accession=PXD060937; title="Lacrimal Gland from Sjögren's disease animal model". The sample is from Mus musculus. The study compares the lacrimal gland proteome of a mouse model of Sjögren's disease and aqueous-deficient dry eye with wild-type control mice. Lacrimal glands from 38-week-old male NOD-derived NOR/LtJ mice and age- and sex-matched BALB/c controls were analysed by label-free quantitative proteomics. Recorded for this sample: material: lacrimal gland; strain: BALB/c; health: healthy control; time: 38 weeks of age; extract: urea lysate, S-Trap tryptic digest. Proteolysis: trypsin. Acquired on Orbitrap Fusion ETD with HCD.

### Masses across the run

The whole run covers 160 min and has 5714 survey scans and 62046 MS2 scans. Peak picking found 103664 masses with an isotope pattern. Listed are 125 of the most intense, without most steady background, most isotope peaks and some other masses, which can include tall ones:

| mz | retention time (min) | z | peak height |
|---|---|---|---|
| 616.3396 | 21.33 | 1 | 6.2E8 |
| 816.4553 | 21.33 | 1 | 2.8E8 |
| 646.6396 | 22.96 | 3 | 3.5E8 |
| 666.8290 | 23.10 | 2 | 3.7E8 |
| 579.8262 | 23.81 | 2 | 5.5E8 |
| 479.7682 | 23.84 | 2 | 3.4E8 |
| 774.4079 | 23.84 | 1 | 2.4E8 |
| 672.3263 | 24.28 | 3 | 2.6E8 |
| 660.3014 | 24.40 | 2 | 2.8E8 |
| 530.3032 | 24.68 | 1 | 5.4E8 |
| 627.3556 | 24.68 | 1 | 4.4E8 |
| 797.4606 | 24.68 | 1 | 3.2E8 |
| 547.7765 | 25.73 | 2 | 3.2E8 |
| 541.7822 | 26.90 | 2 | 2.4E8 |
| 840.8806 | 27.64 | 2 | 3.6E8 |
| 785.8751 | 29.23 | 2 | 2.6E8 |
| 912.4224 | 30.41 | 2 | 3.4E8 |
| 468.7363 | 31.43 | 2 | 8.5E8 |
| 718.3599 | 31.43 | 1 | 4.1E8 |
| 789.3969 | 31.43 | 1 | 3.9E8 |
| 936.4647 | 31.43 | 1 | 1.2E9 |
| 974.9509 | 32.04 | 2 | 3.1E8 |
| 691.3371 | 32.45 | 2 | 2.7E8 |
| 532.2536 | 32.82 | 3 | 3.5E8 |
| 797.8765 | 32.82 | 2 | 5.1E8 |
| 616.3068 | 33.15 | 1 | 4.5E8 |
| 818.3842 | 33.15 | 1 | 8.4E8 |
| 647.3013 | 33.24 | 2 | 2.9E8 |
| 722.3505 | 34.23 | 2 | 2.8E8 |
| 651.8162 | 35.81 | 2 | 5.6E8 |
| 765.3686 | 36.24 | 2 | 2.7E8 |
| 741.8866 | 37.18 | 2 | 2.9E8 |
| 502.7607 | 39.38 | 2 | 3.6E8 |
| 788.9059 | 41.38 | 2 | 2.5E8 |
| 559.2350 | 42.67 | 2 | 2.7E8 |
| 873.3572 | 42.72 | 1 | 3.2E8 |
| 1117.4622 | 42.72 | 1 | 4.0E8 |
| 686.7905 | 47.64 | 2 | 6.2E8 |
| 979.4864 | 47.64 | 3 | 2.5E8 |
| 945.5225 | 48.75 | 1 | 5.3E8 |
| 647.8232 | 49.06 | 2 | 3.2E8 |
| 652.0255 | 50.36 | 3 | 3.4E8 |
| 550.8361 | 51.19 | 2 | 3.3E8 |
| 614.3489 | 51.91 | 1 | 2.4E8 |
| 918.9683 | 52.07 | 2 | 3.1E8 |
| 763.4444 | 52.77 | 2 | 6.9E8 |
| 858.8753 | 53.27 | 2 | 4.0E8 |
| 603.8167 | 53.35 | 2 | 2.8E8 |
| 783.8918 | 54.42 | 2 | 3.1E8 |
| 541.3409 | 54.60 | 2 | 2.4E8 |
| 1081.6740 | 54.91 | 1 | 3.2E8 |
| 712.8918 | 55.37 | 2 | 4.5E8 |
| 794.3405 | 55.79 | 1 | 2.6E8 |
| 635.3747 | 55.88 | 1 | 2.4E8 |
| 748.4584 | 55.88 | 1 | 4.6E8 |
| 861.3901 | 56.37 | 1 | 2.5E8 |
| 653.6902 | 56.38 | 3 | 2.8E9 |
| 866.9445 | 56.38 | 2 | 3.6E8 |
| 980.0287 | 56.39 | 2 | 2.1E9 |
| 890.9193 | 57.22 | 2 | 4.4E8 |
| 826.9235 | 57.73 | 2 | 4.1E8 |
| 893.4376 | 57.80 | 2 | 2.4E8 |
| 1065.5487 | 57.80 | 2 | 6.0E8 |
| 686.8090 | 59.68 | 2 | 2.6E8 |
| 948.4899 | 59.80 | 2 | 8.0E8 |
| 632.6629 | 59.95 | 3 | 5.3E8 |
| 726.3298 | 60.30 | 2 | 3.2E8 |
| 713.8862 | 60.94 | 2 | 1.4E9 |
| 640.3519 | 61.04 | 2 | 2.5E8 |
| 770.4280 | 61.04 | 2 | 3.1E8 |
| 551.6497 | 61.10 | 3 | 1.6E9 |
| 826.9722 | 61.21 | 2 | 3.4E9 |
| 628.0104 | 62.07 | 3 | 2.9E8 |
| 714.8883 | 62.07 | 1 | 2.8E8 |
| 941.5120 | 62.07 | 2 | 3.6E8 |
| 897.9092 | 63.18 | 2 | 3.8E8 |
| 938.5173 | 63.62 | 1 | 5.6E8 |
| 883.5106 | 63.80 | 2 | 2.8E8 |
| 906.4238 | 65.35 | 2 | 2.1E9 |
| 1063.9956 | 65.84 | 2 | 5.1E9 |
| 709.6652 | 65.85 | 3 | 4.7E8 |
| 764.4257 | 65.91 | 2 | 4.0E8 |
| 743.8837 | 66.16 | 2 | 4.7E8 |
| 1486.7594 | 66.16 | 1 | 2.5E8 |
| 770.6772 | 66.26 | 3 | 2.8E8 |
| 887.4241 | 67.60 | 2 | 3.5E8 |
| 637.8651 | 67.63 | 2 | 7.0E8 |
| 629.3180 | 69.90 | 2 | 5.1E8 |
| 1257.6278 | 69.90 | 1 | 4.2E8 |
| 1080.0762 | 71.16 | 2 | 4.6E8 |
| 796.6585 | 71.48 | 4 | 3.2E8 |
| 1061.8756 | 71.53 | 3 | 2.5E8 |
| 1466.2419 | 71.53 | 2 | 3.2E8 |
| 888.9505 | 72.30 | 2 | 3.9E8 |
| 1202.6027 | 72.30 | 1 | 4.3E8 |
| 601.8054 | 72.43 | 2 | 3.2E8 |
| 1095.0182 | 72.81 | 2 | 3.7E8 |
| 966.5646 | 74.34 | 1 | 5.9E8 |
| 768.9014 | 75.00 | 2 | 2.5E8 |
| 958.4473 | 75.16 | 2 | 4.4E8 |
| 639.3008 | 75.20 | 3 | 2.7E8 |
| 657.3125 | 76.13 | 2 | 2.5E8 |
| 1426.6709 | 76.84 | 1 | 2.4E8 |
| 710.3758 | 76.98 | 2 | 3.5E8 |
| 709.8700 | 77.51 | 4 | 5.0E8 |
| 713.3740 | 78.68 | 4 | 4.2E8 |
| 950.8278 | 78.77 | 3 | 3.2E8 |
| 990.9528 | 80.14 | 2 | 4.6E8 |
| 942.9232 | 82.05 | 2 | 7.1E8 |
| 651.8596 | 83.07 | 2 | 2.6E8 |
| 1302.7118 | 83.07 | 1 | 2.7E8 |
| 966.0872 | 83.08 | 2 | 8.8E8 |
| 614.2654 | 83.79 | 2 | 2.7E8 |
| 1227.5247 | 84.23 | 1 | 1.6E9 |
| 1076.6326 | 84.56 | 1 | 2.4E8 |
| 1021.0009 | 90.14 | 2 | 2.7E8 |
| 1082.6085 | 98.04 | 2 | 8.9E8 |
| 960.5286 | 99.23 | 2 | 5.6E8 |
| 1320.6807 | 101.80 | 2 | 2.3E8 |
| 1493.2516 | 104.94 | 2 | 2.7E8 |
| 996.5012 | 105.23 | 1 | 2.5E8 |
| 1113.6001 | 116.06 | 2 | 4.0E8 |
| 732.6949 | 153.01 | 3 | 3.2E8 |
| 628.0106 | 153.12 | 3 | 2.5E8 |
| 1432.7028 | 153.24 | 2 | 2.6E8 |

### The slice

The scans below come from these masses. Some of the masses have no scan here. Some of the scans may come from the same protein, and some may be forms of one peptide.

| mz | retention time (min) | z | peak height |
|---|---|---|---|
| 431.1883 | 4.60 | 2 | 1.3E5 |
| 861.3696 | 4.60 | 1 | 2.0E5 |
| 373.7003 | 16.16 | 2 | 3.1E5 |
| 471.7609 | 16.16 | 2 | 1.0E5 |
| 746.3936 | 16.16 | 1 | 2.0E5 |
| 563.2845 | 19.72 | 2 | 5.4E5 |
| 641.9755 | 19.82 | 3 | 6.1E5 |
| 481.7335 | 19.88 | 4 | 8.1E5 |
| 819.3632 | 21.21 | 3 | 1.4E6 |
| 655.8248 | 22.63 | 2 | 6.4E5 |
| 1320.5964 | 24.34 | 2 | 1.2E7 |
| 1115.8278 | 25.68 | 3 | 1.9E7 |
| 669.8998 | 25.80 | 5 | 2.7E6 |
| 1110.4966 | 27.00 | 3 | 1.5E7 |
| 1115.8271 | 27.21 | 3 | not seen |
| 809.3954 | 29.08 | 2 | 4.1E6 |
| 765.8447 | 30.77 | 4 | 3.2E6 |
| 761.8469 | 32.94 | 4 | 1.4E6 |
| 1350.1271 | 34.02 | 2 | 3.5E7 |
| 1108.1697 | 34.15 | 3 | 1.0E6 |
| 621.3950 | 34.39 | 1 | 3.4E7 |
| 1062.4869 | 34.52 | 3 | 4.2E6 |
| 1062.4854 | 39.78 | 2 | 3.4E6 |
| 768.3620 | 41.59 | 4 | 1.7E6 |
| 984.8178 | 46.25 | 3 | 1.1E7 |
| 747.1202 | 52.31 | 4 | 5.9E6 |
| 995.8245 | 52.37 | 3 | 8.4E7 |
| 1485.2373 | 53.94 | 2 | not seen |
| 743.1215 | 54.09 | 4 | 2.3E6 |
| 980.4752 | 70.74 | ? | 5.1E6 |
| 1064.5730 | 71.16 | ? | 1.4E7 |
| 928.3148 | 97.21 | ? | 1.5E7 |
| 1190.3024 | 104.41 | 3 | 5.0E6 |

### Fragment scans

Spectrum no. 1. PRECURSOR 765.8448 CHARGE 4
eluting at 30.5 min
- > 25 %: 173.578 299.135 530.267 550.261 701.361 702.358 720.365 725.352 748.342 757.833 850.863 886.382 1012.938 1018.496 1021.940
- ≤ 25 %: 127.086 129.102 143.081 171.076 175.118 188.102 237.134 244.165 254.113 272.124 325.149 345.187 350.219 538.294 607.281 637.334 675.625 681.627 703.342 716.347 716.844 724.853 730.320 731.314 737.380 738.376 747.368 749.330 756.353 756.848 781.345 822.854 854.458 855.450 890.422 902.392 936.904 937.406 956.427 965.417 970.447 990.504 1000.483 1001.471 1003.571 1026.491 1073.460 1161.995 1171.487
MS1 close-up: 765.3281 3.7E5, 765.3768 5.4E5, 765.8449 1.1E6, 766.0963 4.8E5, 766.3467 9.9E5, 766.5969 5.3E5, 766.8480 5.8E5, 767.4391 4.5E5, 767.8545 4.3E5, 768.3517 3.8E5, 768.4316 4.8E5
Best match: GP(+15.99)PGPQGLP(+15.99)GQP(+15.99)GTAGEP(+15.99)GRDGNP(+15.99)GSDGQP(+15.99)GR (40%) or GPP(+15.99)GPQGLP(+15.99)GQP(+15.99)GTAGEP(+15.99)GRDGNP(+15.99)GSDGQP(+15.99)GR (35%)
Fragment ions, assuming the first:
175.118	y1+ +R
345.187	y3+ +P(+15.99)G
530.267	y5+ +GQ
902.392	y9+
1073.460	y11+ +GN
757.833	y15++
850.863	y17++ +GE
886.382	y18++ +A
936.904	y19++ +T
965.417	y20++ +G
1021.940	y21++ +P(+15.99)
681.627	y21+++
171.076	b2+ +GP(+15.99)
325.149	b4+ +PG
550.261	b6+ +PQ
607.281	b7+ +G
720.365	b8+ +L
1018.496	b11+ +P(+15.99)GQ
1012.938	y21-H2O++
1161.995	y24-H2O++
702.358	b8-H2O+
703.342	b8-NH3+
1000.483	b11-H2O+
1001.471	b11-NH3+
143.081	a2+
990.504	a11+
254.113	internal P(+15.99)GT-H2O
272.124	internal P(+15.99)GT
299.135	internal P(+15.99)GQ
937.406	y19++ isotope

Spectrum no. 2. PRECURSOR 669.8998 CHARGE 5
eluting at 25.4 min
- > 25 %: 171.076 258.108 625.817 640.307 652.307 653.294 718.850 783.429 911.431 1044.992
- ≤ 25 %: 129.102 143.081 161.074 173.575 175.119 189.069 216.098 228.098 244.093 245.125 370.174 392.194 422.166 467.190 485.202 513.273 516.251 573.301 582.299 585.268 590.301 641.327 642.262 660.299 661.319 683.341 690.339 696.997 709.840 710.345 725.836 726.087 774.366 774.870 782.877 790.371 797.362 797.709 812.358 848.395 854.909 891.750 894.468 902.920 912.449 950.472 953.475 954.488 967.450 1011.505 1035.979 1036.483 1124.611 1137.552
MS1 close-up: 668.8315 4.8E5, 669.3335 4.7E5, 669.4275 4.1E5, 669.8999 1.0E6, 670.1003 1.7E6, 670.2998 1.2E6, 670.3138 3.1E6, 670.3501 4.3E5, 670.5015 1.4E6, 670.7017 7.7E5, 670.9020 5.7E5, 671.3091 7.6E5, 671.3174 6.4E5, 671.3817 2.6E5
Best match: GMP(+15.99)GSP(+15.99)GGP(+15.99)GNDGKP(+15.99)GPP(+15.99)GSQGESGRP(+15.99)GPP(+15.99)GPSGPR (40%)
Fragment ions:
175.119	y1+ +R
950.472	y10+
582.299	y12++ +GR
625.817	y13++ +S
690.339	y14++ +E
718.850	y15++ +G
782.877	y16++ +Q
854.909	y18++ +GS
911.431	y19++ +P(+15.99)
640.307	y20+++ +P
1044.992	y22++ +P(+15.99)G
696.997	y22+++
1137.552	y24++ +GK
891.750	y28+++
967.450	y31+++ +P(+15.99)GG
189.069	b2+ +GM
573.301	y12-H2O++
709.840	y15-H2O++
774.366	y16-NH3++
902.920	y19-NH3++
1035.979	y22-H2O++
1036.483	y22-NH3++
161.074	a2+
143.081	internal P(+15.99)G-CO
171.076	internal P(+15.99)G
216.098	internal SQ
228.098	internal P(+15.99)GG
258.108	internal P(+15.99)GS
485.202	internal P(+15.99)GSP(+15.99)GG
585.268	internal P(+15.99)GNDGK
710.345	y15-H2O++ isotope
774.870	y16-NH3++ isotope

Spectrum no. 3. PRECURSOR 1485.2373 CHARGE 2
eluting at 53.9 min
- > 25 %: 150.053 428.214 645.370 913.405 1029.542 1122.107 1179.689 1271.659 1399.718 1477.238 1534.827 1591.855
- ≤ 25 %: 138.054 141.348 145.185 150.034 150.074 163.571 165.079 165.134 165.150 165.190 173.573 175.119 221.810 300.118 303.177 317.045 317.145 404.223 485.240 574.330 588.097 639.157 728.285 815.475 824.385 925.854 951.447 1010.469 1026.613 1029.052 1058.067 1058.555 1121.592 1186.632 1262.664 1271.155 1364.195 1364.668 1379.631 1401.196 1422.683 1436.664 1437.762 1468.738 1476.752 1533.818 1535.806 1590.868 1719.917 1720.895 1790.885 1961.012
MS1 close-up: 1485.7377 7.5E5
Best match: GDAGQP(+15.99)GEKGPP(+15.99)GAQGPP(+15.99)GSPGPLGIAGLTGAR (35%)
Fragment ions:
175.119	y1+ +R
303.177	y3+ +GA
404.223	y4+ +T
574.330	y6+ +GL
645.370	y7+ +A
815.475	y9+ +GI
1179.689	y13+
1533.818	y17+
1590.868	y18+ +G
1029.052	y23++
1121.592	y25++ +KG
1271.155	y28++ +P(+15.99)GE
728.285	b8+
913.405	b10+ +KG
1010.469	b11+ +P
1379.631	b15+
1436.664	b16+ +G
1262.664	y28-NH3++
1476.752	precursor-NH3++
300.118	internal P(+15.99)GE
428.214	internal P(+15.99)GEK
485.240	internal P(+15.99)GEKG
1534.827	y17+ isotope

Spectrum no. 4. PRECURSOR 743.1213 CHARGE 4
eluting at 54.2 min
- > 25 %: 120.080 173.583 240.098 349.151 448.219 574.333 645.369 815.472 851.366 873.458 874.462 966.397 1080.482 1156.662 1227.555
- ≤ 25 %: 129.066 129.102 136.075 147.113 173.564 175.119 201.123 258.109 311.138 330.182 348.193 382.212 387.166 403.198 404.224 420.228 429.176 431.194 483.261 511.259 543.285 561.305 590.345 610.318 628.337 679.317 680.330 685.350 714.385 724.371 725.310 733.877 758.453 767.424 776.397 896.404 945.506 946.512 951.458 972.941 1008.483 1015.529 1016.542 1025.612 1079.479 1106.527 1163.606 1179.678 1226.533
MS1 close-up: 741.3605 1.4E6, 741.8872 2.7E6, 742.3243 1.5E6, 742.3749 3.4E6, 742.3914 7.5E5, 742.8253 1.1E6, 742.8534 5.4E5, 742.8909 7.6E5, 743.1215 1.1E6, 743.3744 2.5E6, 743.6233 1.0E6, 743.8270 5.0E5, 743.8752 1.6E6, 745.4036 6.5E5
Best match: GDAGQP(+15.99)GEKGPP(+15.99)GAQGPP(+15.99)GSPGPLGIAGLTGAR (30%)
Fragment ions:
175.119	y1+ +R
404.224	y4+ +TGA
574.333	y6+ +GL
645.369	y7+ +A
758.453	y8+ +I
815.472	y9+ +G
1025.612	y11+ +PL
1179.678	y13+ +PG
590.345	y13++
767.424	y17++
429.176	b5+
972.941	b22++
1106.527	b25++ +PLG
628.337	y7-NH3+
240.098	internal P(+15.99)GS-H2O
258.109	internal P(+15.99)GS

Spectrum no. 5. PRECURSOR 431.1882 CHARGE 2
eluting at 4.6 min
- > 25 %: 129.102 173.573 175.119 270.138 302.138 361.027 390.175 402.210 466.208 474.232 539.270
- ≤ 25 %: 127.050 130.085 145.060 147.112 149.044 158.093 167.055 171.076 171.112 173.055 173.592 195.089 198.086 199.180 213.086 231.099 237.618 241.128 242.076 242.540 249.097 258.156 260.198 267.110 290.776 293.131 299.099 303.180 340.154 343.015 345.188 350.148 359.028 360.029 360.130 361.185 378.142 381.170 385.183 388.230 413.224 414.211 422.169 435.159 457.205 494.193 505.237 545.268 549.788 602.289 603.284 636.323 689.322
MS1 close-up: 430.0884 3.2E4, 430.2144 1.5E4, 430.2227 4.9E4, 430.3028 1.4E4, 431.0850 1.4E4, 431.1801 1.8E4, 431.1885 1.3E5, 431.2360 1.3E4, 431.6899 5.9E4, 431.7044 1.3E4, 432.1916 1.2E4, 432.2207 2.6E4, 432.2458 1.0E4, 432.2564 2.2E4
Best match: GDSGAP(+15.99)GER (90%)
Fragment ions:
175.119	y1+ +R
361.185	y3+ +GE
474.232	y4+ +P(+15.99)
237.618	y4++
545.268	y5+ +A
602.289	y6+ +G
689.322	y7+ +S
173.055	b2+ +GD
158.093	y1-NH3+
457.205	y4-NH3+
293.131	y6-NH3++
242.076	b3-H2O+
299.099	b4-H2O+
145.060	a2+

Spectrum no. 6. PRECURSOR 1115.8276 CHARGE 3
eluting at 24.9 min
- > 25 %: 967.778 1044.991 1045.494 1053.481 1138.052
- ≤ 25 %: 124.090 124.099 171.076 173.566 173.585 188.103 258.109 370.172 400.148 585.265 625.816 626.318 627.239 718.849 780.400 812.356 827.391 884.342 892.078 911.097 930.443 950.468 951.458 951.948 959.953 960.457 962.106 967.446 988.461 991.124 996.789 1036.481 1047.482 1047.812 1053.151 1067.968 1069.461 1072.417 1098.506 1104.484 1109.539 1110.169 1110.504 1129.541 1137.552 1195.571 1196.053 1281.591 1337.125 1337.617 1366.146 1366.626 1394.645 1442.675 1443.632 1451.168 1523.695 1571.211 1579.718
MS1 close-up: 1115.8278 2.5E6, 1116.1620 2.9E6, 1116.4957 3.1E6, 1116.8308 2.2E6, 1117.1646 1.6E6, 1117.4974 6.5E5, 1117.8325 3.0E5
Best match: GM(+15.99)P(+15.99)GSPGGP(+15.99)GNDGKP(+15.99)GP(+15.99)PGSQGESGRP(+15.99)GPP(+15.99)GPSGPR (15%) or GM(+15.99)P(+15.99)GSPGGP(+15.99)GNDGKP(+15.99)GPP(+15.99)GSQGESGRP(+15.99)GP(+15.99)PGPSGPR (15%)
Fragment ions, assuming the first:
780.400	y8+
950.468	y10+ +P(+15.99)G
625.816	y13++ +SGR
718.849	y15++ +GE
959.953	y20++
988.461	y21++ +G
1044.991	y22++ +P(+15.99)
1137.552	y24++ +GK
1337.125	y28++
1442.675	y31++ +PGG
1571.211	y34++ +P(+15.99)GS
1047.812	y34+++
1072.417	b12+
1036.481	y22-NH3++
1110.169	precursor-NH3+++
626.318	y13++ isotope
960.457	y20++ isotope
1045.494	y22++ isotope
1110.504	precursor-NH3+++ isotope
1138.052	y24++ isotope
1337.617	y28++ isotope

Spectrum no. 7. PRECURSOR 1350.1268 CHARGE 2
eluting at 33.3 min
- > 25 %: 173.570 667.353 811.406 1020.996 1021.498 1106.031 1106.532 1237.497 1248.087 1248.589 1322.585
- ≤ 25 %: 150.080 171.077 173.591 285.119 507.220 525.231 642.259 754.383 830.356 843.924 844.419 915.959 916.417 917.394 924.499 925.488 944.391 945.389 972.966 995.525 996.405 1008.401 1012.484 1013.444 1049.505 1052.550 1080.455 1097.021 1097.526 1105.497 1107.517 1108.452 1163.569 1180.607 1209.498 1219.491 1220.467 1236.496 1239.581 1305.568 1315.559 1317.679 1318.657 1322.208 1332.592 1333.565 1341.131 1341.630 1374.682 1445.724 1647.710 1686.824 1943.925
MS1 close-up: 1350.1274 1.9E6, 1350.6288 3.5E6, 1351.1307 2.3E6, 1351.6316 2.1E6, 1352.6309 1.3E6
Best match: GFP(+15.99)GNP(+15.99)GPP(+15.99)GSP(+15.99)GAAGHQGAIGSP(+15.99)GPAGPR (65%)
Fragment ions:
667.353	y7+
754.383	y8+ +S
811.406	y9+ +G
924.499	y10+ +I
995.525	y11+ +A
1052.550	y12+ +G
1180.607	y13+ +Q
1317.679	y14+ +H
1374.682	y15+ +G
1445.724	y16+ +A
1686.824	y19+ +P(+15.99)GA
843.924	y19++
1943.925	y22+ +P(+15.99)GS
1020.996	y23++ +P
1049.505	y24++ +G
1106.031	y25++ +P(+15.99)
1248.087	y28++ +P(+15.99)GN
1013.444	b11+
1647.710	b18+
1163.569	y13-NH3+
1012.484	y23-NH3++
1097.021	y25-H2O++
1097.526	y25-NH3++
1239.581	y28-NH3++
642.259	b7-NH3+
996.405	b11-NH3+
1237.497	b14-NH3+
1341.131	precursor-H2O++
1341.630	precursor-NH3++
171.077	internal P(+15.99)G
285.119	internal P(+15.99)GN
525.231	internal P(+15.99)GPP(+15.99)GS
844.419	y19++ isotope
1021.498	y23++ isotope
1106.532	y25++ isotope
1248.589	y28++ isotope

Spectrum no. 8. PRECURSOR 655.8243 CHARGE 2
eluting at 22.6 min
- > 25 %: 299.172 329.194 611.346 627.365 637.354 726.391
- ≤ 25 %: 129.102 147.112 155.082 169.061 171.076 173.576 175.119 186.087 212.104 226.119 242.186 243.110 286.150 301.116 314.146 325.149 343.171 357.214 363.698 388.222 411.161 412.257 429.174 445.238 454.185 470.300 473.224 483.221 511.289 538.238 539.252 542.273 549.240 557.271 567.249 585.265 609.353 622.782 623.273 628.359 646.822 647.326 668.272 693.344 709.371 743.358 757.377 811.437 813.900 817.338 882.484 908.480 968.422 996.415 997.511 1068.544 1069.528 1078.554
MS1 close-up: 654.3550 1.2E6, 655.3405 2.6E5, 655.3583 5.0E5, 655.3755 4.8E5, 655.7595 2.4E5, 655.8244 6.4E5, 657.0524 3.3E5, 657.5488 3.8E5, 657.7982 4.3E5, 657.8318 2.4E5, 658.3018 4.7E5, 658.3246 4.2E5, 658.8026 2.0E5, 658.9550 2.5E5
Best match: GGAGADGVPGKDGPR (99%)
Fragment ions:
175.119	y1+ +R
329.194	y3+ +GP
726.391	y7+
363.698	y7++
882.484	y9+ +GV
997.511	y10+ +D
1068.544	y11+ +A
186.087	b3+ +GGA
243.110	b4+ +G
314.146	b5+ +A
429.174	b6+ +D
585.265	b8+ +GV
709.371	y7-NH3+
411.161	b6-H2O+
567.249	b8-H2O+
483.221	b12-NH3++
286.150	a5+
557.271	a8+
646.822	precursor-H2O++
301.116	internal GADG
647.326	precursor-H2O++ isotope

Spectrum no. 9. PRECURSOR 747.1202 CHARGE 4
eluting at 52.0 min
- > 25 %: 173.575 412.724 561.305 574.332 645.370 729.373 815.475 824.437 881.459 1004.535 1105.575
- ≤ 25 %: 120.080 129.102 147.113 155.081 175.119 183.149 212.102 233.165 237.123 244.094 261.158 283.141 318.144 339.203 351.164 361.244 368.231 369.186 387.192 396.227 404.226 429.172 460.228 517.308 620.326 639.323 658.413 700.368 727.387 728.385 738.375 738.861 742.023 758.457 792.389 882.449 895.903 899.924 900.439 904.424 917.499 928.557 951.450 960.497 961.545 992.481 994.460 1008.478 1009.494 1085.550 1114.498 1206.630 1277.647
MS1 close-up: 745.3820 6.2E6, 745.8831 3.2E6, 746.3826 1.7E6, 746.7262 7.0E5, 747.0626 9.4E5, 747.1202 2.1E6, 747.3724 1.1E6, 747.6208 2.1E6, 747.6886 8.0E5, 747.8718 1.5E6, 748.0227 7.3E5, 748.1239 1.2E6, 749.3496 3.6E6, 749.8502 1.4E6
Best match: GDAGQP(+15.99)GEKGPP(+15.99)GAQGPP(+15.99)GSP(+15.99)GPLGIAGLTGAR (20%) or GDAGQPGEKGPP(+15.99)GAQGP(+15.99)P(+15.99)GSP(+15.99)GPLGIAGLTGAR (5%)
Fragment ions, assuming the first:
175.119	y1+ +R
404.226	y4+ +TGA
517.308	y5+ +L
574.332	y6+ +G
645.370	y7+ +A
758.457	y8+ +I
815.475	y9+ +G
928.557	y10+ +L
244.094	b3+ +GDA
429.172	b5+ +GQ
895.903	b20++
283.141	internal QGP
396.227	internal KGPP(+15.99)

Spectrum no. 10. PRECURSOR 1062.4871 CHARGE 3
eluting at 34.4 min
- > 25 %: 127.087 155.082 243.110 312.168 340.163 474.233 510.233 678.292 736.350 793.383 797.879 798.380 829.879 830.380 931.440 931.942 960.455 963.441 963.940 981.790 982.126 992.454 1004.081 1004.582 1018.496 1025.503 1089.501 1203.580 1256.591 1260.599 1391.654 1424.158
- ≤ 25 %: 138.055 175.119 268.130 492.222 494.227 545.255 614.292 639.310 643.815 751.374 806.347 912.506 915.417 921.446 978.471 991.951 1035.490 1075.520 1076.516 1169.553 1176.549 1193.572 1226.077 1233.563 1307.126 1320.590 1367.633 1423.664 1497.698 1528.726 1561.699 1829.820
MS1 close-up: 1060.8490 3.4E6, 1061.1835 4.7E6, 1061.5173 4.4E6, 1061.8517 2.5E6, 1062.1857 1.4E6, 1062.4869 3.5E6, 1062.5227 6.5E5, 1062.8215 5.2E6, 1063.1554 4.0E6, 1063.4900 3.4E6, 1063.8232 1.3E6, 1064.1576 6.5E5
Best match: GGAGPP(+15.99)GPEGGKGPAGPP(+15.99)GPP(+15.99)GASGSP(+15.99)GLQGM(+15.99)P(+15.99)GER (35%)
Fragment ions:
175.119	y1+ +R
474.233	y4+ +P(+15.99)GE
678.292	y6+ +GM(+15.99)
806.347	y7+ +Q
1089.501	y10+ +P(+15.99)GL
545.255	y10++
1233.563	y12+ +GS
1320.590	y13+ +S
1561.699	y16+ +P(+15.99)GA
829.879	y17++ +P
963.441	y20++ +PP(+15.99)G
991.951	y21++ +G
1423.664	y31++
243.110	b4+
340.163	b5+ +P
510.233	b7+ +P(+15.99)G
978.471	b12+
1035.490	b13+ +G
1203.580	b15+ +PA
1260.599	b16+ +G
614.292	y6-CH4SO+
1025.503	y10-CH4SO+
1169.553	y12-CH4SO+
1256.591	y13-CH4SO+
1497.698	y16-CH4SO+
797.879	y17-CH4SO++
931.440	y20-CH4SO++
1391.654	y31-CH4SO++
492.222	b7-H2O+
960.455	b12-H2O+
312.168	a5+
268.130	internal GPP(+15.99)
494.227	internal PP(+15.99)GPE
798.380	y17-CH4SO++ isotope
830.380	y17++ isotope
931.942	y20-CH4SO++ isotope
963.940	y20++ isotope
992.454	y21++ isotope
1424.158	y31++ isotope

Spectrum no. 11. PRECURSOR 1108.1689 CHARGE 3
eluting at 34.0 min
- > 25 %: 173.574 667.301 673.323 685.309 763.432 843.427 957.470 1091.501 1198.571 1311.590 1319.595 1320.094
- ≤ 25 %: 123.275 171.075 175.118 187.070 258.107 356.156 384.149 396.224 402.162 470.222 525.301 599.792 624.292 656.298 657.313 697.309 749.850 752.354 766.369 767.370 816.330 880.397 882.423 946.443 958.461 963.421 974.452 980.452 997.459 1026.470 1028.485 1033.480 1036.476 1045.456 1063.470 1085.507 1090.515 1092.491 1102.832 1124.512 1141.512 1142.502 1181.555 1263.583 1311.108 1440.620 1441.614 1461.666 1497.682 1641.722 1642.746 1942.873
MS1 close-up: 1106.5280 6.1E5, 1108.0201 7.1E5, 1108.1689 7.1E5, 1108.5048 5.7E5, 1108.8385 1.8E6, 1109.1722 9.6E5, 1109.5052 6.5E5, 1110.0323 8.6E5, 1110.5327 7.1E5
Best match: GEAGSP(+15.99)GIP(+15.99)GPKGEDGKDGSP(+15.99)GEP(+15.99)GANGLP(+15.99)GAAGER (35%)
Fragment ions:
175.118	y1+ +R
673.323	y7+
843.427	y9+ +GL
957.470	y10+ +N
1198.571	y13+ +P(+15.99)GA
599.792	y13++
1497.682	y16+ +P(+15.99)GE
1641.722	y18+ +GS
1319.595	y28++
187.070	b2+ +GE
258.107	b3+ +A
402.162	b5+ +GS
685.309	b8+ +P(+15.99)GI
656.298	y7-NH3+
1181.555	y13-NH3+
384.149	b5-H2O+
667.301	b8-H2O+
657.313	a8+
356.156	internal P(+15.99)GAN
396.224	internal P(+15.99)GPK
1320.094	y28++ isotope

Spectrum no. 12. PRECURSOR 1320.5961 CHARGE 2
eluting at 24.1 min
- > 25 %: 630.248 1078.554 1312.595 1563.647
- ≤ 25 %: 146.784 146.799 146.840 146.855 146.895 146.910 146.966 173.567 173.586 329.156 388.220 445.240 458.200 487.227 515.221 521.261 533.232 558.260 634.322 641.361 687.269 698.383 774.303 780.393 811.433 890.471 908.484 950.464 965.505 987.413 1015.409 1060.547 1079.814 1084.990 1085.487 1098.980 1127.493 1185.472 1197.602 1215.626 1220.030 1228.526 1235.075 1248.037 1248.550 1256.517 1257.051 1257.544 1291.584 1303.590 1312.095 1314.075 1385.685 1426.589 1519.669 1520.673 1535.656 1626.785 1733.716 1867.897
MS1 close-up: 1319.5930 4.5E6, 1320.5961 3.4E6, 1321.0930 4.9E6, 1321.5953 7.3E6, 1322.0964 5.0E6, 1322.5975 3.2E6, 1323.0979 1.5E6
Best match: GDRGENGSP(+15.99)GAP(+15.99)GAP(+15.99)GHP(+15.99)GPP(+15.99)GPVGPSGK (70%)
Fragment ions:
388.220	y4+
445.240	y5+ +G
641.361	y7+ +PV
698.383	y8+ +G
811.433	y9+ +P(+15.99)
908.484	y10+ +P
965.505	y11+ +G
1078.554	y12+ +P(+15.99)
1385.685	y15+ +P(+15.99)GH
1626.785	y18+ +P(+15.99)GA
1867.897	y21+ +P(+15.99)GA
329.156	b3+ +GDR
515.221	b5+ +GE
890.471	y10-H2O+
1060.547	y12-H2O+
1197.602	y13-H2O+
487.227	a5+
1312.095	precursor-NH3++
458.200	internal DRGE
1312.595	precursor-NH3++ isotope

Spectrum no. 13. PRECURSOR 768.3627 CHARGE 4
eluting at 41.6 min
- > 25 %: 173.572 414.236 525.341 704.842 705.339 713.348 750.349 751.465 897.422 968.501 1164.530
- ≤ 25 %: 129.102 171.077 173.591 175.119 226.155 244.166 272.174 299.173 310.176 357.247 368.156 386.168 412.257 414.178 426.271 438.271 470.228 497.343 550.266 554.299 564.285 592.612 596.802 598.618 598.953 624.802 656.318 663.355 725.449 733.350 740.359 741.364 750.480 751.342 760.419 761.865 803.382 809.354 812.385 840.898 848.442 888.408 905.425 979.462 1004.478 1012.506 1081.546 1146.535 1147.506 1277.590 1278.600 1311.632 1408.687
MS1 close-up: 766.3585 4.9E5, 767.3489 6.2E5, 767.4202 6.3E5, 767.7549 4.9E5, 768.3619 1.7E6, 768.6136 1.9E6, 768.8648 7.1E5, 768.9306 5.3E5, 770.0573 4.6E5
Best match: GDSGPP(+15.99)GPQGLQGIP(+15.99)GTGGPP(+15.99)GENGKP(+15.99)GEP(+15.99)GPK (35%)
Fragment ions:
244.166	y2+ +PK
414.236	y4+ +P(+15.99)G
713.348	y7+ +P(+15.99)GE
1012.506	y10+ +NGK
1311.632	y13+ +P(+15.99)GE
656.318	y13++
1408.687	y14+ +P
704.842	y14++
470.228	y14+++
733.350	y15++ +G
761.865	y16++ +G
812.385	y17++ +T
840.898	y18++ +G
897.422	y19++ +P(+15.99)
598.618	y19+++
809.354	b9+
979.462	b11+ +GL
1164.530	b13+ +QG
129.102	y1-H2O+
226.155	y2-H2O+
803.382	y17-H2O++
888.408	y19-H2O++
1146.535	b13-H2O+
1147.506	b13-NH3+
171.077	internal P(+15.99)G
299.173	internal QGL
386.168	internal P(+15.99)GTGG
412.257	internal LQGI
550.266	internal PP(+15.99)GPQG
598.953	y19+++ isotope
705.339	y14++ isotope

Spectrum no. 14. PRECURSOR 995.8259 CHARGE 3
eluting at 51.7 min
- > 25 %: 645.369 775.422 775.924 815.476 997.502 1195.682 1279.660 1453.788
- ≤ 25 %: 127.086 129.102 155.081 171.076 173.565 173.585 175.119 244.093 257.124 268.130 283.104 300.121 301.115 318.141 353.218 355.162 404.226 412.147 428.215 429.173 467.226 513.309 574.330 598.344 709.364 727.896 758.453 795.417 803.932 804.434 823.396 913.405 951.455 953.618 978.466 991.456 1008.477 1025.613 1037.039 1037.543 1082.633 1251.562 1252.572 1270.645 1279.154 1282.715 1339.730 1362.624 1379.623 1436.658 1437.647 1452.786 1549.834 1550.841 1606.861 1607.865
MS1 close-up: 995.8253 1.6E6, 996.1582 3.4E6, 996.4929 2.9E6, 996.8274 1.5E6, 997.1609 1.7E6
Best match: GDAGQP(+15.99)GEKGPP(+15.99)GAQGPP(+15.99)GSP(+15.99)GPLGIAGLTGAR (70%)
Fragment ions:
175.119	y1+ +R
404.226	y4+ +TGA
574.330	y6+ +GL
645.369	y7+ +A
758.453	y8+ +I
815.476	y9+ +G
1025.613	y11+ +PL
513.309	y11++
1082.633	y12+ +G
1195.682	y13+ +P(+15.99)
598.344	y13++
1282.715	y14+ +S
1339.730	y15+ +G
1452.786	y16+ +P(+15.99)
1549.834	y17+ +P
775.422	y17++
1606.861	y18+ +G
803.932	y18++
1037.039	y23++
1279.154	y28++
244.093	b3+ +GDA
301.115	b4+ +G
429.173	b5+ +Q
913.405	b10+
1251.562	b14+
1379.623	b15+ +Q
795.417	y18-NH3++
1270.645	y28-NH3++
283.104	b4-H2O+
412.147	b5-NH3+
127.086	internal GP-CO
155.081	internal GP
171.076	internal P(+15.99)G
257.124	internal AGQ
268.130	internal GPP(+15.99)
300.121	internal P(+15.99)GE
355.162	internal PP(+15.99)GS
428.215	internal P(+15.99)GEK
467.226	internal PP(+15.99)GAQ
775.924	y17++ isotope
804.434	y18++ isotope
1252.572	b14+ isotope
1279.660	y28++ isotope
1453.788	y16+ isotope
1550.841	y17+ isotope
1607.865	y18+ isotope

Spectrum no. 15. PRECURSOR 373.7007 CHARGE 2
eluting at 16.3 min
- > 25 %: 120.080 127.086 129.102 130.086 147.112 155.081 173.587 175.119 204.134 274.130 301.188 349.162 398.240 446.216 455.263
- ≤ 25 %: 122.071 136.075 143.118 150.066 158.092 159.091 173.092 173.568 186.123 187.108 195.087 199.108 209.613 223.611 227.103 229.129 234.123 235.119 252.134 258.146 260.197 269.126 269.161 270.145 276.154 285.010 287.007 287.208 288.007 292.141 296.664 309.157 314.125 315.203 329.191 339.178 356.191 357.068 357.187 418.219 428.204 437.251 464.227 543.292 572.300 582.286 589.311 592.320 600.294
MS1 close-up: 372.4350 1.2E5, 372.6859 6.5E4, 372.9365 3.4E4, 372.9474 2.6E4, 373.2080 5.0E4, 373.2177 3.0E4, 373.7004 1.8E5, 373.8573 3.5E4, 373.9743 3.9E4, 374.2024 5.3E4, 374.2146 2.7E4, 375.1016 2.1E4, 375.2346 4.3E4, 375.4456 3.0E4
Best match: GPHGPPGK (99%)
Fragment ions:
147.112	y1+ +K
204.134	y2+ +G
301.188	y3+ +P
398.240	y4+ +P
455.263	y5+ +G
592.320	y6+ +H
296.664	y6++
155.081	b2+ +GP
292.141	b3+ +H
349.162	b4+ +G
446.216	b5+ +P
223.611	b5++
600.294	b7+ +PG
129.102	y1-H2O+
130.086	y1-NH3+
186.123	y2-H2O+
187.108	y2-NH3+
274.130	b3-H2O+
428.204	b5-H2O+
127.086	a2+
418.219	a5+
195.087	internal HG
235.119	internal PH
252.134	internal GPP
309.157	internal GPPG

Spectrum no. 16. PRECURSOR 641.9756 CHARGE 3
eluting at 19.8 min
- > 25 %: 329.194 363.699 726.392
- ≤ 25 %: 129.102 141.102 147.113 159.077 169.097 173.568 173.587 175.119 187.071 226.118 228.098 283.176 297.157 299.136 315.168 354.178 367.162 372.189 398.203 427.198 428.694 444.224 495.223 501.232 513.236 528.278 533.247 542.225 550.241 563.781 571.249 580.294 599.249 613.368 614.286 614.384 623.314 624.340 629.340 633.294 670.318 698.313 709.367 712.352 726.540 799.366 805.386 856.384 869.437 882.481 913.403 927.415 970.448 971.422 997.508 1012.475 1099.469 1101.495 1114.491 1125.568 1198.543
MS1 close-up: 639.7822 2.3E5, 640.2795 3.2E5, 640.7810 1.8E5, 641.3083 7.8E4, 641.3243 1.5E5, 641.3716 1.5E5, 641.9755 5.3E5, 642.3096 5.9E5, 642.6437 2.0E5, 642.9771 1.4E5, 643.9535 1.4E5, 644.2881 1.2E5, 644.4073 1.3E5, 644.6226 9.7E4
Against scan 8, the neutral mass is about 613.27 Da heavier. Shared peaks include that scan's y1+, y3+, y7+, y7++, y9+ and y10+. Moved by the same mass: scan 8's b3+ to 799.366 (b9+ here), b4+ to 856.384 (b10+ here), b5+ to 927.415 (b11+ here), b8+ to 1198.543 (b14+ here).
Best match: GEKGEP(+15.99)GGAGADGVPGKDGPR (85%)
Fragment ions:
175.119	y1+ +R
329.194	y3+ +GP
444.224	y4+ +D
629.340	y6+ +GK
726.392	y7+ +P
363.699	y7++
882.481	y9+ +GV
997.508	y10+ +D
1125.568	y12+ +GA
712.352	y16++
805.386	y18++ +GE
869.437	y19++ +K
187.071	b2+ +GE
315.168	b3+ +K
372.189	b4+ +G
501.232	b5+ +E
614.286	b6+ +P(+15.99)
799.366	b9+ +GGA
856.384	b10+ +G
428.694	b10++
927.415	b11+ +A
1099.469	b13+ +DG
550.241	b13++
1198.543	b14+ +V
427.198	y4-NH3+
709.367	y7-NH3+
297.157	b3-H2O+
354.178	b4-H2O+
159.077	a2+
228.098	internal P(+15.99)GG
283.176	internal PGK
299.136	internal P(+15.99)GGA
398.203	internal PGKD

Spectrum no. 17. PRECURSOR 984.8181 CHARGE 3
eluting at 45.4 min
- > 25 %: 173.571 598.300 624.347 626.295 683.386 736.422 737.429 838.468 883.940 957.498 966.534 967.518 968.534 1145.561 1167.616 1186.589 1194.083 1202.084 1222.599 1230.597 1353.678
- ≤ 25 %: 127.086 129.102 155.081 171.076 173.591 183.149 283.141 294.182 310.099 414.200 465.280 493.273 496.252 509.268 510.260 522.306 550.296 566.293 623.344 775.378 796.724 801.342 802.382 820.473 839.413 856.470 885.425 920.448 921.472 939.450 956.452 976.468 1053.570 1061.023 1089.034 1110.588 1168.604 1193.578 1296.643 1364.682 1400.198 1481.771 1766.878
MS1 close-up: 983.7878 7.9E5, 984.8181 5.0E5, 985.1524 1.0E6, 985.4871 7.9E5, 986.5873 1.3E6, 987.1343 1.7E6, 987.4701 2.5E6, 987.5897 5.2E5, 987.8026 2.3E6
Best match: GPAGP(+15.99)IGPP(+15.99)GPAGQP(+15.99)GDKGEGGSP(+15.99)GLP(+15.99)GIAGPR (35%) or GPAGPIGP(+15.99)P(+15.99)GPAGQP(+15.99)GDKGEGGSP(+15.99)GLP(+15.99)GIAGPR (30%)
Fragment ions, assuming the first:
683.386	y7+
966.534	y10+ +P(+15.99)GL
1053.570	y11+ +S
1110.588	y12+ +G
1167.616	y13+ +G
1296.643	y14+ +E
1353.678	y15+ +G
1481.771	y16+ +K
1766.878	y19+ +P(+15.99)GD
883.940	y19++
976.468	y21++ +GQ
1089.034	y24++ +GPA
1145.561	y25++ +P(+15.99)
1194.083	y26++ +P
1222.599	y27++ +G
155.081	b2+ +GP
283.141	b4+ +AG
509.268	b6+ +P(+15.99)I
566.293	b7+ +G
1186.589	b14+
939.450	y20-NH3++
127.086	a2+
414.200	internal P(+15.99)GDK

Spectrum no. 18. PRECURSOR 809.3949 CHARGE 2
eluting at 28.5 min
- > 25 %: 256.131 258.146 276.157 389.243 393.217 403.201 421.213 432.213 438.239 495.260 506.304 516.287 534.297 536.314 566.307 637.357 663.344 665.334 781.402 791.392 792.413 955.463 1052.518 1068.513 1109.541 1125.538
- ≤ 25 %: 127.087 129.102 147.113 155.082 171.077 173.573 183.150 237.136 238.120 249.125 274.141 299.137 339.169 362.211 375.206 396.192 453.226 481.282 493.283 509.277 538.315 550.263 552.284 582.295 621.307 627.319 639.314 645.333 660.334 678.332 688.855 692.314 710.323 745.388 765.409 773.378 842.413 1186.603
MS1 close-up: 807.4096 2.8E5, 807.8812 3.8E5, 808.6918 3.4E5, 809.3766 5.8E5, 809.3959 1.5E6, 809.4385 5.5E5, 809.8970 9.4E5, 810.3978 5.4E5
Best match: GP(+15.99)AGPIGPP(+15.99)GPAGQP(+15.99)GDK (35%)
Fragment ions:
147.113	y1+ +K
432.213	y4+ +P(+15.99)GD
842.413	y9+
955.463	y10+ +P(+15.99)
1052.518	y11+ +P
1109.541	y12+ +G
660.334	y14++ +PI
688.855	y15++ +G
171.077	b2+ +GP(+15.99)
299.137	b4+ +AG
396.192	b5+ +P
509.277	b6+ +I
566.307	b7+ +G
663.344	b8+ +P
1186.603	b14+
129.102	y1-H2O+
645.333	b8-H2O+
481.282	a6+
339.169	internal P(+15.99)AGP

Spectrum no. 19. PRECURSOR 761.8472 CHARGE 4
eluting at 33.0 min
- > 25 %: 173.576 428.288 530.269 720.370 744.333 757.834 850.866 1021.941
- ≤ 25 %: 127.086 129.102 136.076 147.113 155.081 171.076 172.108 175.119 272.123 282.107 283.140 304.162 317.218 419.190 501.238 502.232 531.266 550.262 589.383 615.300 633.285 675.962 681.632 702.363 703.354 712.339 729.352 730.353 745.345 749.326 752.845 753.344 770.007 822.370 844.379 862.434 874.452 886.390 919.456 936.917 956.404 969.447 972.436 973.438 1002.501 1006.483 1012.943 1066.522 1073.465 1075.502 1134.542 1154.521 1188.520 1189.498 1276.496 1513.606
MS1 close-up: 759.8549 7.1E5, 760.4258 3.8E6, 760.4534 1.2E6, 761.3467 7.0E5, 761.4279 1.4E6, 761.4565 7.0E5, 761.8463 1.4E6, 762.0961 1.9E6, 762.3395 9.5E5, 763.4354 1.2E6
Best match: GPP(+15.99)GPQGLPGQP(+15.99)GTAGEP(+15.99)GRDGNP(+15.99)GSDGQP(+15.99)GR (35%)
Fragment ions:
175.119	y1+ +R
530.269	y5+
1073.465	y11+
757.834	y15++
850.866	y17++ +GE
886.390	y18++ +A
936.917	y19++ +T
1021.941	y21++ +P(+15.99)G
681.632	y21+++
155.081	b2+ +GP
550.262	b6+
720.370	b8+ +GL
874.452	b10+ +PG
1002.501	b11+ +Q
749.326	y15-NH3++
956.404	y20-H2O++
1012.943	y21-H2O++
702.363	b8-H2O+
703.354	b8-NH3+
127.086	a2+
171.076	internal P(+15.99)G
272.123	internal P(+15.99)GT
283.140	internal GPQ

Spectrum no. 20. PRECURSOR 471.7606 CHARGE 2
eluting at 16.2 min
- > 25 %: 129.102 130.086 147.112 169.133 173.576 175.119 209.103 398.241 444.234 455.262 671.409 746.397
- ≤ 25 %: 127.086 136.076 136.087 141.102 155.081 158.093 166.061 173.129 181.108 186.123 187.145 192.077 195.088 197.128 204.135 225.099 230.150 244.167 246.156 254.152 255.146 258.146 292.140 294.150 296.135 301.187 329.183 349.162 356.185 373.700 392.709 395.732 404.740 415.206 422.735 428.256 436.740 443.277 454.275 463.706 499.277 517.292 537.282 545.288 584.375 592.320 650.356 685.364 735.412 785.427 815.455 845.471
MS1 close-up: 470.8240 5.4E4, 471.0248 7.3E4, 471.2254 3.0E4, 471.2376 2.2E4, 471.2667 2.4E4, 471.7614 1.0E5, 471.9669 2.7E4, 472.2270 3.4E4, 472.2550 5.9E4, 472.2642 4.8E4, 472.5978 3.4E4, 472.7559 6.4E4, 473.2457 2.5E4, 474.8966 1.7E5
Relative to scan 15, the neutral mass is about 196.12 Da heavier. The two peak together, so the shorter may have broken off the longer in the ion source. Shared peaks include that scan's y1+, y2+, y3+, y4+, y5+ and y6+. Moved by the same mass: that scan's b4+ to 545.288 (b6+ here).
Best match: PVGPHGPPGK (99%)
Fragment ions:
147.112	y1+ +K
204.135	y2+ +G
301.187	y3+ +P
398.241	y4+ +P
455.262	y5+ +G
592.320	y6+ +H
746.397	y8+ +GP
373.700	y8++
845.471	y9+ +V
197.128	b2+ +PV
254.152	b3+ +G
545.288	b6+ +PHG
129.102	y1-H2O+
130.086	y1-NH3+
186.123	y2-H2O+
169.133	a2+
517.292	a6+
292.140	internal GPH
349.162	internal GPHG

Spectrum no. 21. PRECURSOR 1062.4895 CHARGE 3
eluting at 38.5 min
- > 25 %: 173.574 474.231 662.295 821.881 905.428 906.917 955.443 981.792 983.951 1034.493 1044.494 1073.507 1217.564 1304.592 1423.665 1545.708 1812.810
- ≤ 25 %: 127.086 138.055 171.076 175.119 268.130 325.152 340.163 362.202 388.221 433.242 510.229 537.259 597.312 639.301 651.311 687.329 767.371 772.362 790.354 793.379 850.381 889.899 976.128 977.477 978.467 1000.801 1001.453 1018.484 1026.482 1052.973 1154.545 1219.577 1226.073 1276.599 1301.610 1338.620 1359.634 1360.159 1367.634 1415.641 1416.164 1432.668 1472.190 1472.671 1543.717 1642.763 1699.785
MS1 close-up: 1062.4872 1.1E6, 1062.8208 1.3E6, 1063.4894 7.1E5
Best match: GGAGPP(+15.99)GPEGGKGP(+15.99)AGPP(+15.99)GPP(+15.99)GASGSP(+15.99)GLQGMP(+15.99)GER (65%) or GGAGPP(+15.99)GP(+15.99)EGGKGPAGPP(+15.99)GPP(+15.99)GASGSP(+15.99)GLQGMP(+15.99)GER (5%)
Fragment ions, assuming the first:
175.119	y1+ +R
474.231	y4+ +P(+15.99)GE
662.295	y6+ +GM
790.354	y7+ +Q
1073.507	y10+ +P(+15.99)GL
537.259	y10++
1217.564	y12+ +GS
1304.592	y13+ +S
1432.668	y15+ +GA
1545.708	y16+ +P(+15.99)
1642.763	y17+ +P
821.881	y17++
1699.785	y18+ +G
1812.810	y19+ +P(+15.99)
906.917	y19++
955.443	y20++ +P
983.951	y21++ +G
1338.620	y29++
1423.665	y31++ +P(+15.99)G
1472.190	y32++ +P
1000.801	y33+++ +G
340.163	b5+
510.229	b7+ +P(+15.99)G
850.381	b11+
978.467	b12+ +K
1219.577	b15+ +GP(+15.99)A
1276.599	b16+ +G
687.329	b17++ +P
1543.717	b19+ +P(+15.99)G
772.362	b19++
1415.641	y15-NH3+
171.076	internal P(+15.99)G
268.130	internal GPP(+15.99)
325.152	internal GPP(+15.99)G

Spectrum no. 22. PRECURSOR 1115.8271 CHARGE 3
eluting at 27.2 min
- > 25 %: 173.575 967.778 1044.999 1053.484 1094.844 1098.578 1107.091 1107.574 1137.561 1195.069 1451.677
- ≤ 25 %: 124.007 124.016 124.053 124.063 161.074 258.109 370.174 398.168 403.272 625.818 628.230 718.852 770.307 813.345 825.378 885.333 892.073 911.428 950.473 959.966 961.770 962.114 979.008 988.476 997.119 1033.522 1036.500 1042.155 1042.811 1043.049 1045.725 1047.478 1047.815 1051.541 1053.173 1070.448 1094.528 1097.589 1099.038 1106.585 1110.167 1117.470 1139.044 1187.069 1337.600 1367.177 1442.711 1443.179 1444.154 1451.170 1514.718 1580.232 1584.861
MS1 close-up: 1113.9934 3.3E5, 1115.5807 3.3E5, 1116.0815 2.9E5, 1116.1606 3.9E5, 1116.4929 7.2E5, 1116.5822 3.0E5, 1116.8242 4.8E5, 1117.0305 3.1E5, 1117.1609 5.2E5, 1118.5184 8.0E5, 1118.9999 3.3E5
Best match: GM(+15.99)P(+15.99)GSPGGP(+15.99)GNDGKP(+15.99)GPP(+15.99)GSQGESGRP(+15.99)GPP(+15.99)GPSGPR (25%) or GMP(+15.99)GSP(+15.99)GGP(+15.99)GNDGKP(+15.99)GPP(+15.99)GSQGESGRP(+15.99)GP(+15.99)PGPSGPR (5%)
Fragment ions, assuming the first:
950.473	y10+
1106.585	y11+ +R
625.818	y13++ +SG
718.852	y15++ +GE
911.428	y19++
959.966	y20++ +P
988.476	y21++ +G
1044.999	y22++ +P(+15.99)
1137.561	y24++ +GK
1195.069	y25++ +D
1514.718	y33++
1036.500	y22-NH3++
1110.167	precursor-NH3+++
258.109	internal P(+15.99)GS

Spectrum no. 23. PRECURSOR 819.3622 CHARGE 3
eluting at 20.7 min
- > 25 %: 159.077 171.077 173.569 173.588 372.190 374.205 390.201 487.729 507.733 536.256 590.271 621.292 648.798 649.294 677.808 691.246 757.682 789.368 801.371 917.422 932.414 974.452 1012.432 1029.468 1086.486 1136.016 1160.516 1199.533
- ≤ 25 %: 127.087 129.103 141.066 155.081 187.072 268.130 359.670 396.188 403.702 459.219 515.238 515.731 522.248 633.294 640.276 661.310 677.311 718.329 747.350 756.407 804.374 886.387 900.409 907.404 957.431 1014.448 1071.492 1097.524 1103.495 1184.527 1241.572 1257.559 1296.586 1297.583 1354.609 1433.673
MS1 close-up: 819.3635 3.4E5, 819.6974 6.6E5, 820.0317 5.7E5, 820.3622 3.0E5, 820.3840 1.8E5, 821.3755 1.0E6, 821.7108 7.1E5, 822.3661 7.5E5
Best match: GEP(+15.99)GPQGHAGAQGPP(+15.99)GP(+15.99)P(+15.99)GNNGSP(+15.99)GGK (35%)
Fragment ions:
374.205	y4+
1029.468	y11+
515.238	y11++
1086.486	y12+ +G
1199.533	y13+ +P(+15.99)
1296.586	y14+ +P
648.798	y14++
677.311	y15++ +G
187.072	b2+ +GE
1103.495	b12+
1160.516	b13+ +G
1257.559	b14+ +P
129.103	y1-H2O+
1012.432	y11-NH3+
900.409	y20-H2O++
886.387	b10-H2O+
957.431	b11-H2O+
159.077	a2+
268.130	internal P(+15.99)GP
396.188	internal P(+15.99)GPQ
590.271	internal P(+15.99)GPQGH
1297.583	y14+ isotope

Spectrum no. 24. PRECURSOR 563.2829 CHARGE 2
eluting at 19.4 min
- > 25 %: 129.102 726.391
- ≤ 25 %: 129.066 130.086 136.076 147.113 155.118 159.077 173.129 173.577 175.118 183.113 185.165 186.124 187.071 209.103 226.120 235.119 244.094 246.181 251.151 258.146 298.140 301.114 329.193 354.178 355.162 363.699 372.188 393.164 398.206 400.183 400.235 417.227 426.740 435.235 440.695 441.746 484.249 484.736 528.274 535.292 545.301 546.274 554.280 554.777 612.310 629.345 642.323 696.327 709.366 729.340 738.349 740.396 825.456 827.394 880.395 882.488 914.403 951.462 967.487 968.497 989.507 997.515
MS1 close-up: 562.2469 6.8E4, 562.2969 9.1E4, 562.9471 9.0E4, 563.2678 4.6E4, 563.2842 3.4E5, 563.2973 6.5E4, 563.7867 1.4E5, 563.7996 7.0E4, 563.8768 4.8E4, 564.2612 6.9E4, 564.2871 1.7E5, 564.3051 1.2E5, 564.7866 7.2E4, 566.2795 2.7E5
Against scan 8, the neutral mass is about 185.08 Da lighter. Recurring here: that scan's y1+, y3+, y7+, y7++, y9+ and y10+. Moved by the same mass: scan 8's b5+ to 129.066 (b2+ here), b6+ to 244.094 (b3+ here), b8+ to 400.183 (b5+ here).
Best match: GADGVPGKDGPR (99%)
Fragment ions:
175.118	y1+ +R
329.193	y3+ +GP
629.345	y6+ +GKD
726.391	y7+ +P
363.699	y7++
825.456	y8+ +V
882.488	y9+ +G
441.746	y9++
997.515	y10+ +D
129.066	b2+ +GA
244.094	b3+ +D
301.114	b4+ +G
400.183	b5+ +V
951.462	b11+
612.310	y6-NH3+
709.366	y7-NH3+
372.188	a5+
554.280	precursor-H2O++
554.777	precursor-NH3++
159.077	internal AD-CO
186.124	internal GK
187.071	internal AD
398.206	internal PGKD

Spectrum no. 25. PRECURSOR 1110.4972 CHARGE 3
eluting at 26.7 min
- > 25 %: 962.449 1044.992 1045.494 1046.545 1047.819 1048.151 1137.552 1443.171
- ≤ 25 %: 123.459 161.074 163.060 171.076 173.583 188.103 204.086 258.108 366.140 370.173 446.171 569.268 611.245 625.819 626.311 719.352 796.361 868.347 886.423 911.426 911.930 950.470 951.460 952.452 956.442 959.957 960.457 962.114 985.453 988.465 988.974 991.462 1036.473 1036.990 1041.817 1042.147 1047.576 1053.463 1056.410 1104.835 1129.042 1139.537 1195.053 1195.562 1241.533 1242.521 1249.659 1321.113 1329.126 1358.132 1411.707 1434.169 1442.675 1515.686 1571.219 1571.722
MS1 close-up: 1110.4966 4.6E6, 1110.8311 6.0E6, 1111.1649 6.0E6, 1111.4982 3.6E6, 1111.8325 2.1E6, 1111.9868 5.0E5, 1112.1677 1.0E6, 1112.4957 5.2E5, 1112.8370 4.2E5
Best match: none found

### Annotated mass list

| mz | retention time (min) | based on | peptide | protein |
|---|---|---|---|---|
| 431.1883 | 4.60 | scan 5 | GDSGAP(+15.99)GER | Col3a1 |
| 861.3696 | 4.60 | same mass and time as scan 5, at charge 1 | GDSGAP(+15.99)GER | Col3a1 |
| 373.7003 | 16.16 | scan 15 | GPHGPPGK | Col3a1 |
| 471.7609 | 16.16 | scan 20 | PVGPHGPPGK | Col3a1 |
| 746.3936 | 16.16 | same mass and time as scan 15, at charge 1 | GPHGPPGK | Col3a1 |
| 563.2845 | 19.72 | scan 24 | GADGVPGKDGPR | Col3a1 |
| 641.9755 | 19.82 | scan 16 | GEKGEP(+15.99)GGAGADGVPGKDGPR | Col3a1 |
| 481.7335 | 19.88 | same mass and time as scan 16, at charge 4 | GEKGEP(+15.99)GGAGADGVPGKDGPR | Col3a1 |
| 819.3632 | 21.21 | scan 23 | GEP(+15.99)GPQGHAGAQGPP(+15.99)GP(+15.99)P(+15.99)GNNGSP(+15.99)GGK (only a guess) | Col3a1, if the peptide is right |
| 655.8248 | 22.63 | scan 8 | GGAGADGVPGKDGPR | Col3a1 |
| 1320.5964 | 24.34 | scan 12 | GDRGENGSP(+15.99)GAP(+15.99)GAP(+15.99)GHP(+15.99)GPP(+15.99)GPVGPSGK (uncertain) | Col3a1, if the peptide is right |
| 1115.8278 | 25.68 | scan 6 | GM(+15.99)P(+15.99)GSPGGP(+15.99)GNDGKP(+15.99)GP(+15.99)PGSQGESGRP(+15.99)GPP(+15.99)GPSGPR (only a guess) | Col3a1, if the peptide is right |
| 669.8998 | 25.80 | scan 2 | GMP(+15.99)GSP(+15.99)GGP(+15.99)GNDGKP(+15.99)GPP(+15.99)GSQGESGRP(+15.99)GPP(+15.99)GPSGPR (only a guess) | Col3a1, if the peptide is right |
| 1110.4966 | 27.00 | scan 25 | unknown | - |
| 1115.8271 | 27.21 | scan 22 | GM(+15.99)P(+15.99)GSPGGP(+15.99)GNDGKP(+15.99)GPP(+15.99)GSQGESGRP(+15.99)GPP(+15.99)GPSGPR (only a guess) | Col3a1, if the peptide is right |
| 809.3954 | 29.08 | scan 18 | GP(+15.99)AGPIGPP(+15.99)GPAGQP(+15.99)GDK (only a guess) | Col3a1, if the peptide is right |
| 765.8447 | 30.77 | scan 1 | GP(+15.99)PGPQGLP(+15.99)GQP(+15.99)GTAGEP(+15.99)GRDGNP(+15.99)GSDGQP(+15.99)GR (only a guess) | Col3a1, if the peptide is right |
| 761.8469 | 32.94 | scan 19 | GPP(+15.99)GPQGLPGQP(+15.99)GTAGEP(+15.99)GRDGNP(+15.99)GSDGQP(+15.99)GR (only a guess) | Col3a1, if the peptide is right |
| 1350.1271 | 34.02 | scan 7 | GFP(+15.99)GNP(+15.99)GPP(+15.99)GSP(+15.99)GAAGHQGAIGSP(+15.99)GPAGPR (uncertain) | Col3a1, if the peptide is right |
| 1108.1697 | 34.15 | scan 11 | GEAGSP(+15.99)GIP(+15.99)GPKGEDGKDGSP(+15.99)GEP(+15.99)GANGLP(+15.99)GAAGER (only a guess) | Col3a1, if the peptide is right |
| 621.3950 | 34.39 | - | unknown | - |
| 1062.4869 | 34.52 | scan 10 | GGAGPP(+15.99)GPEGGKGPAGPP(+15.99)GPP(+15.99)GASGSP(+15.99)GLQGM(+15.99)P(+15.99)GER (only a guess) | Col3a1, if the peptide is right |
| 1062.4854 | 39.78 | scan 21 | GGAGPP(+15.99)GPEGGKGP(+15.99)AGPP(+15.99)GPP(+15.99)GASGSP(+15.99)GLQGMP(+15.99)GER (uncertain) | Col3a1, if the peptide is right |
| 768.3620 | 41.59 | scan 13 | GDSGPP(+15.99)GPQGLQGIP(+15.99)GTGGPP(+15.99)GENGKP(+15.99)GEP(+15.99)GPK (only a guess) | Col3a1, if the peptide is right |
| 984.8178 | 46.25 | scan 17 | GPAGP(+15.99)IGPP(+15.99)GPAGQP(+15.99)GDKGEGGSP(+15.99)GLP(+15.99)GIAGPR (only a guess) | Col3a1, if the peptide is right |
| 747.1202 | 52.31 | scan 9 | GDAGQP(+15.99)GEKGPP(+15.99)GAQGPP(+15.99)GSP(+15.99)GPLGIAGLTGAR (only a guess) | Col3a1, if the peptide is right |
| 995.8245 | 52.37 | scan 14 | GDAGQP(+15.99)GEKGPP(+15.99)GAQGPP(+15.99)GSP(+15.99)GPLGIAGLTGAR (uncertain) | Col3a1, if the peptide is right |
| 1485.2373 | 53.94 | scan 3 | GDAGQP(+15.99)GEKGPP(+15.99)GAQGPP(+15.99)GSPGPLGIAGLTGAR (only a guess) | Col3a1, if the peptide is right |
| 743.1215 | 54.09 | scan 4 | GDAGQP(+15.99)GEKGPP(+15.99)GAQGPP(+15.99)GSPGPLGIAGLTGAR (only a guess) | Col3a1, if the peptide is right |
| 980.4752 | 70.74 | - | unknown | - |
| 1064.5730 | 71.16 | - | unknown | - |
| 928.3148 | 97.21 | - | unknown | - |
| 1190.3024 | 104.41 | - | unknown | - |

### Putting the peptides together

- Scans 5, 8, 15, 16, 20 and 24: 6 peptides of Collagen alpha-1(III) chain (Col3a1, P08121). These scans cover residues 674-682, 740-760 and 1140-1149 of its 1464 residues. Scans 1, 2, 3, 4, 6, 7, 9, 10, 11, 12, 13, 14, 17, 18, 19, 21, 22 and 23 may belong here too.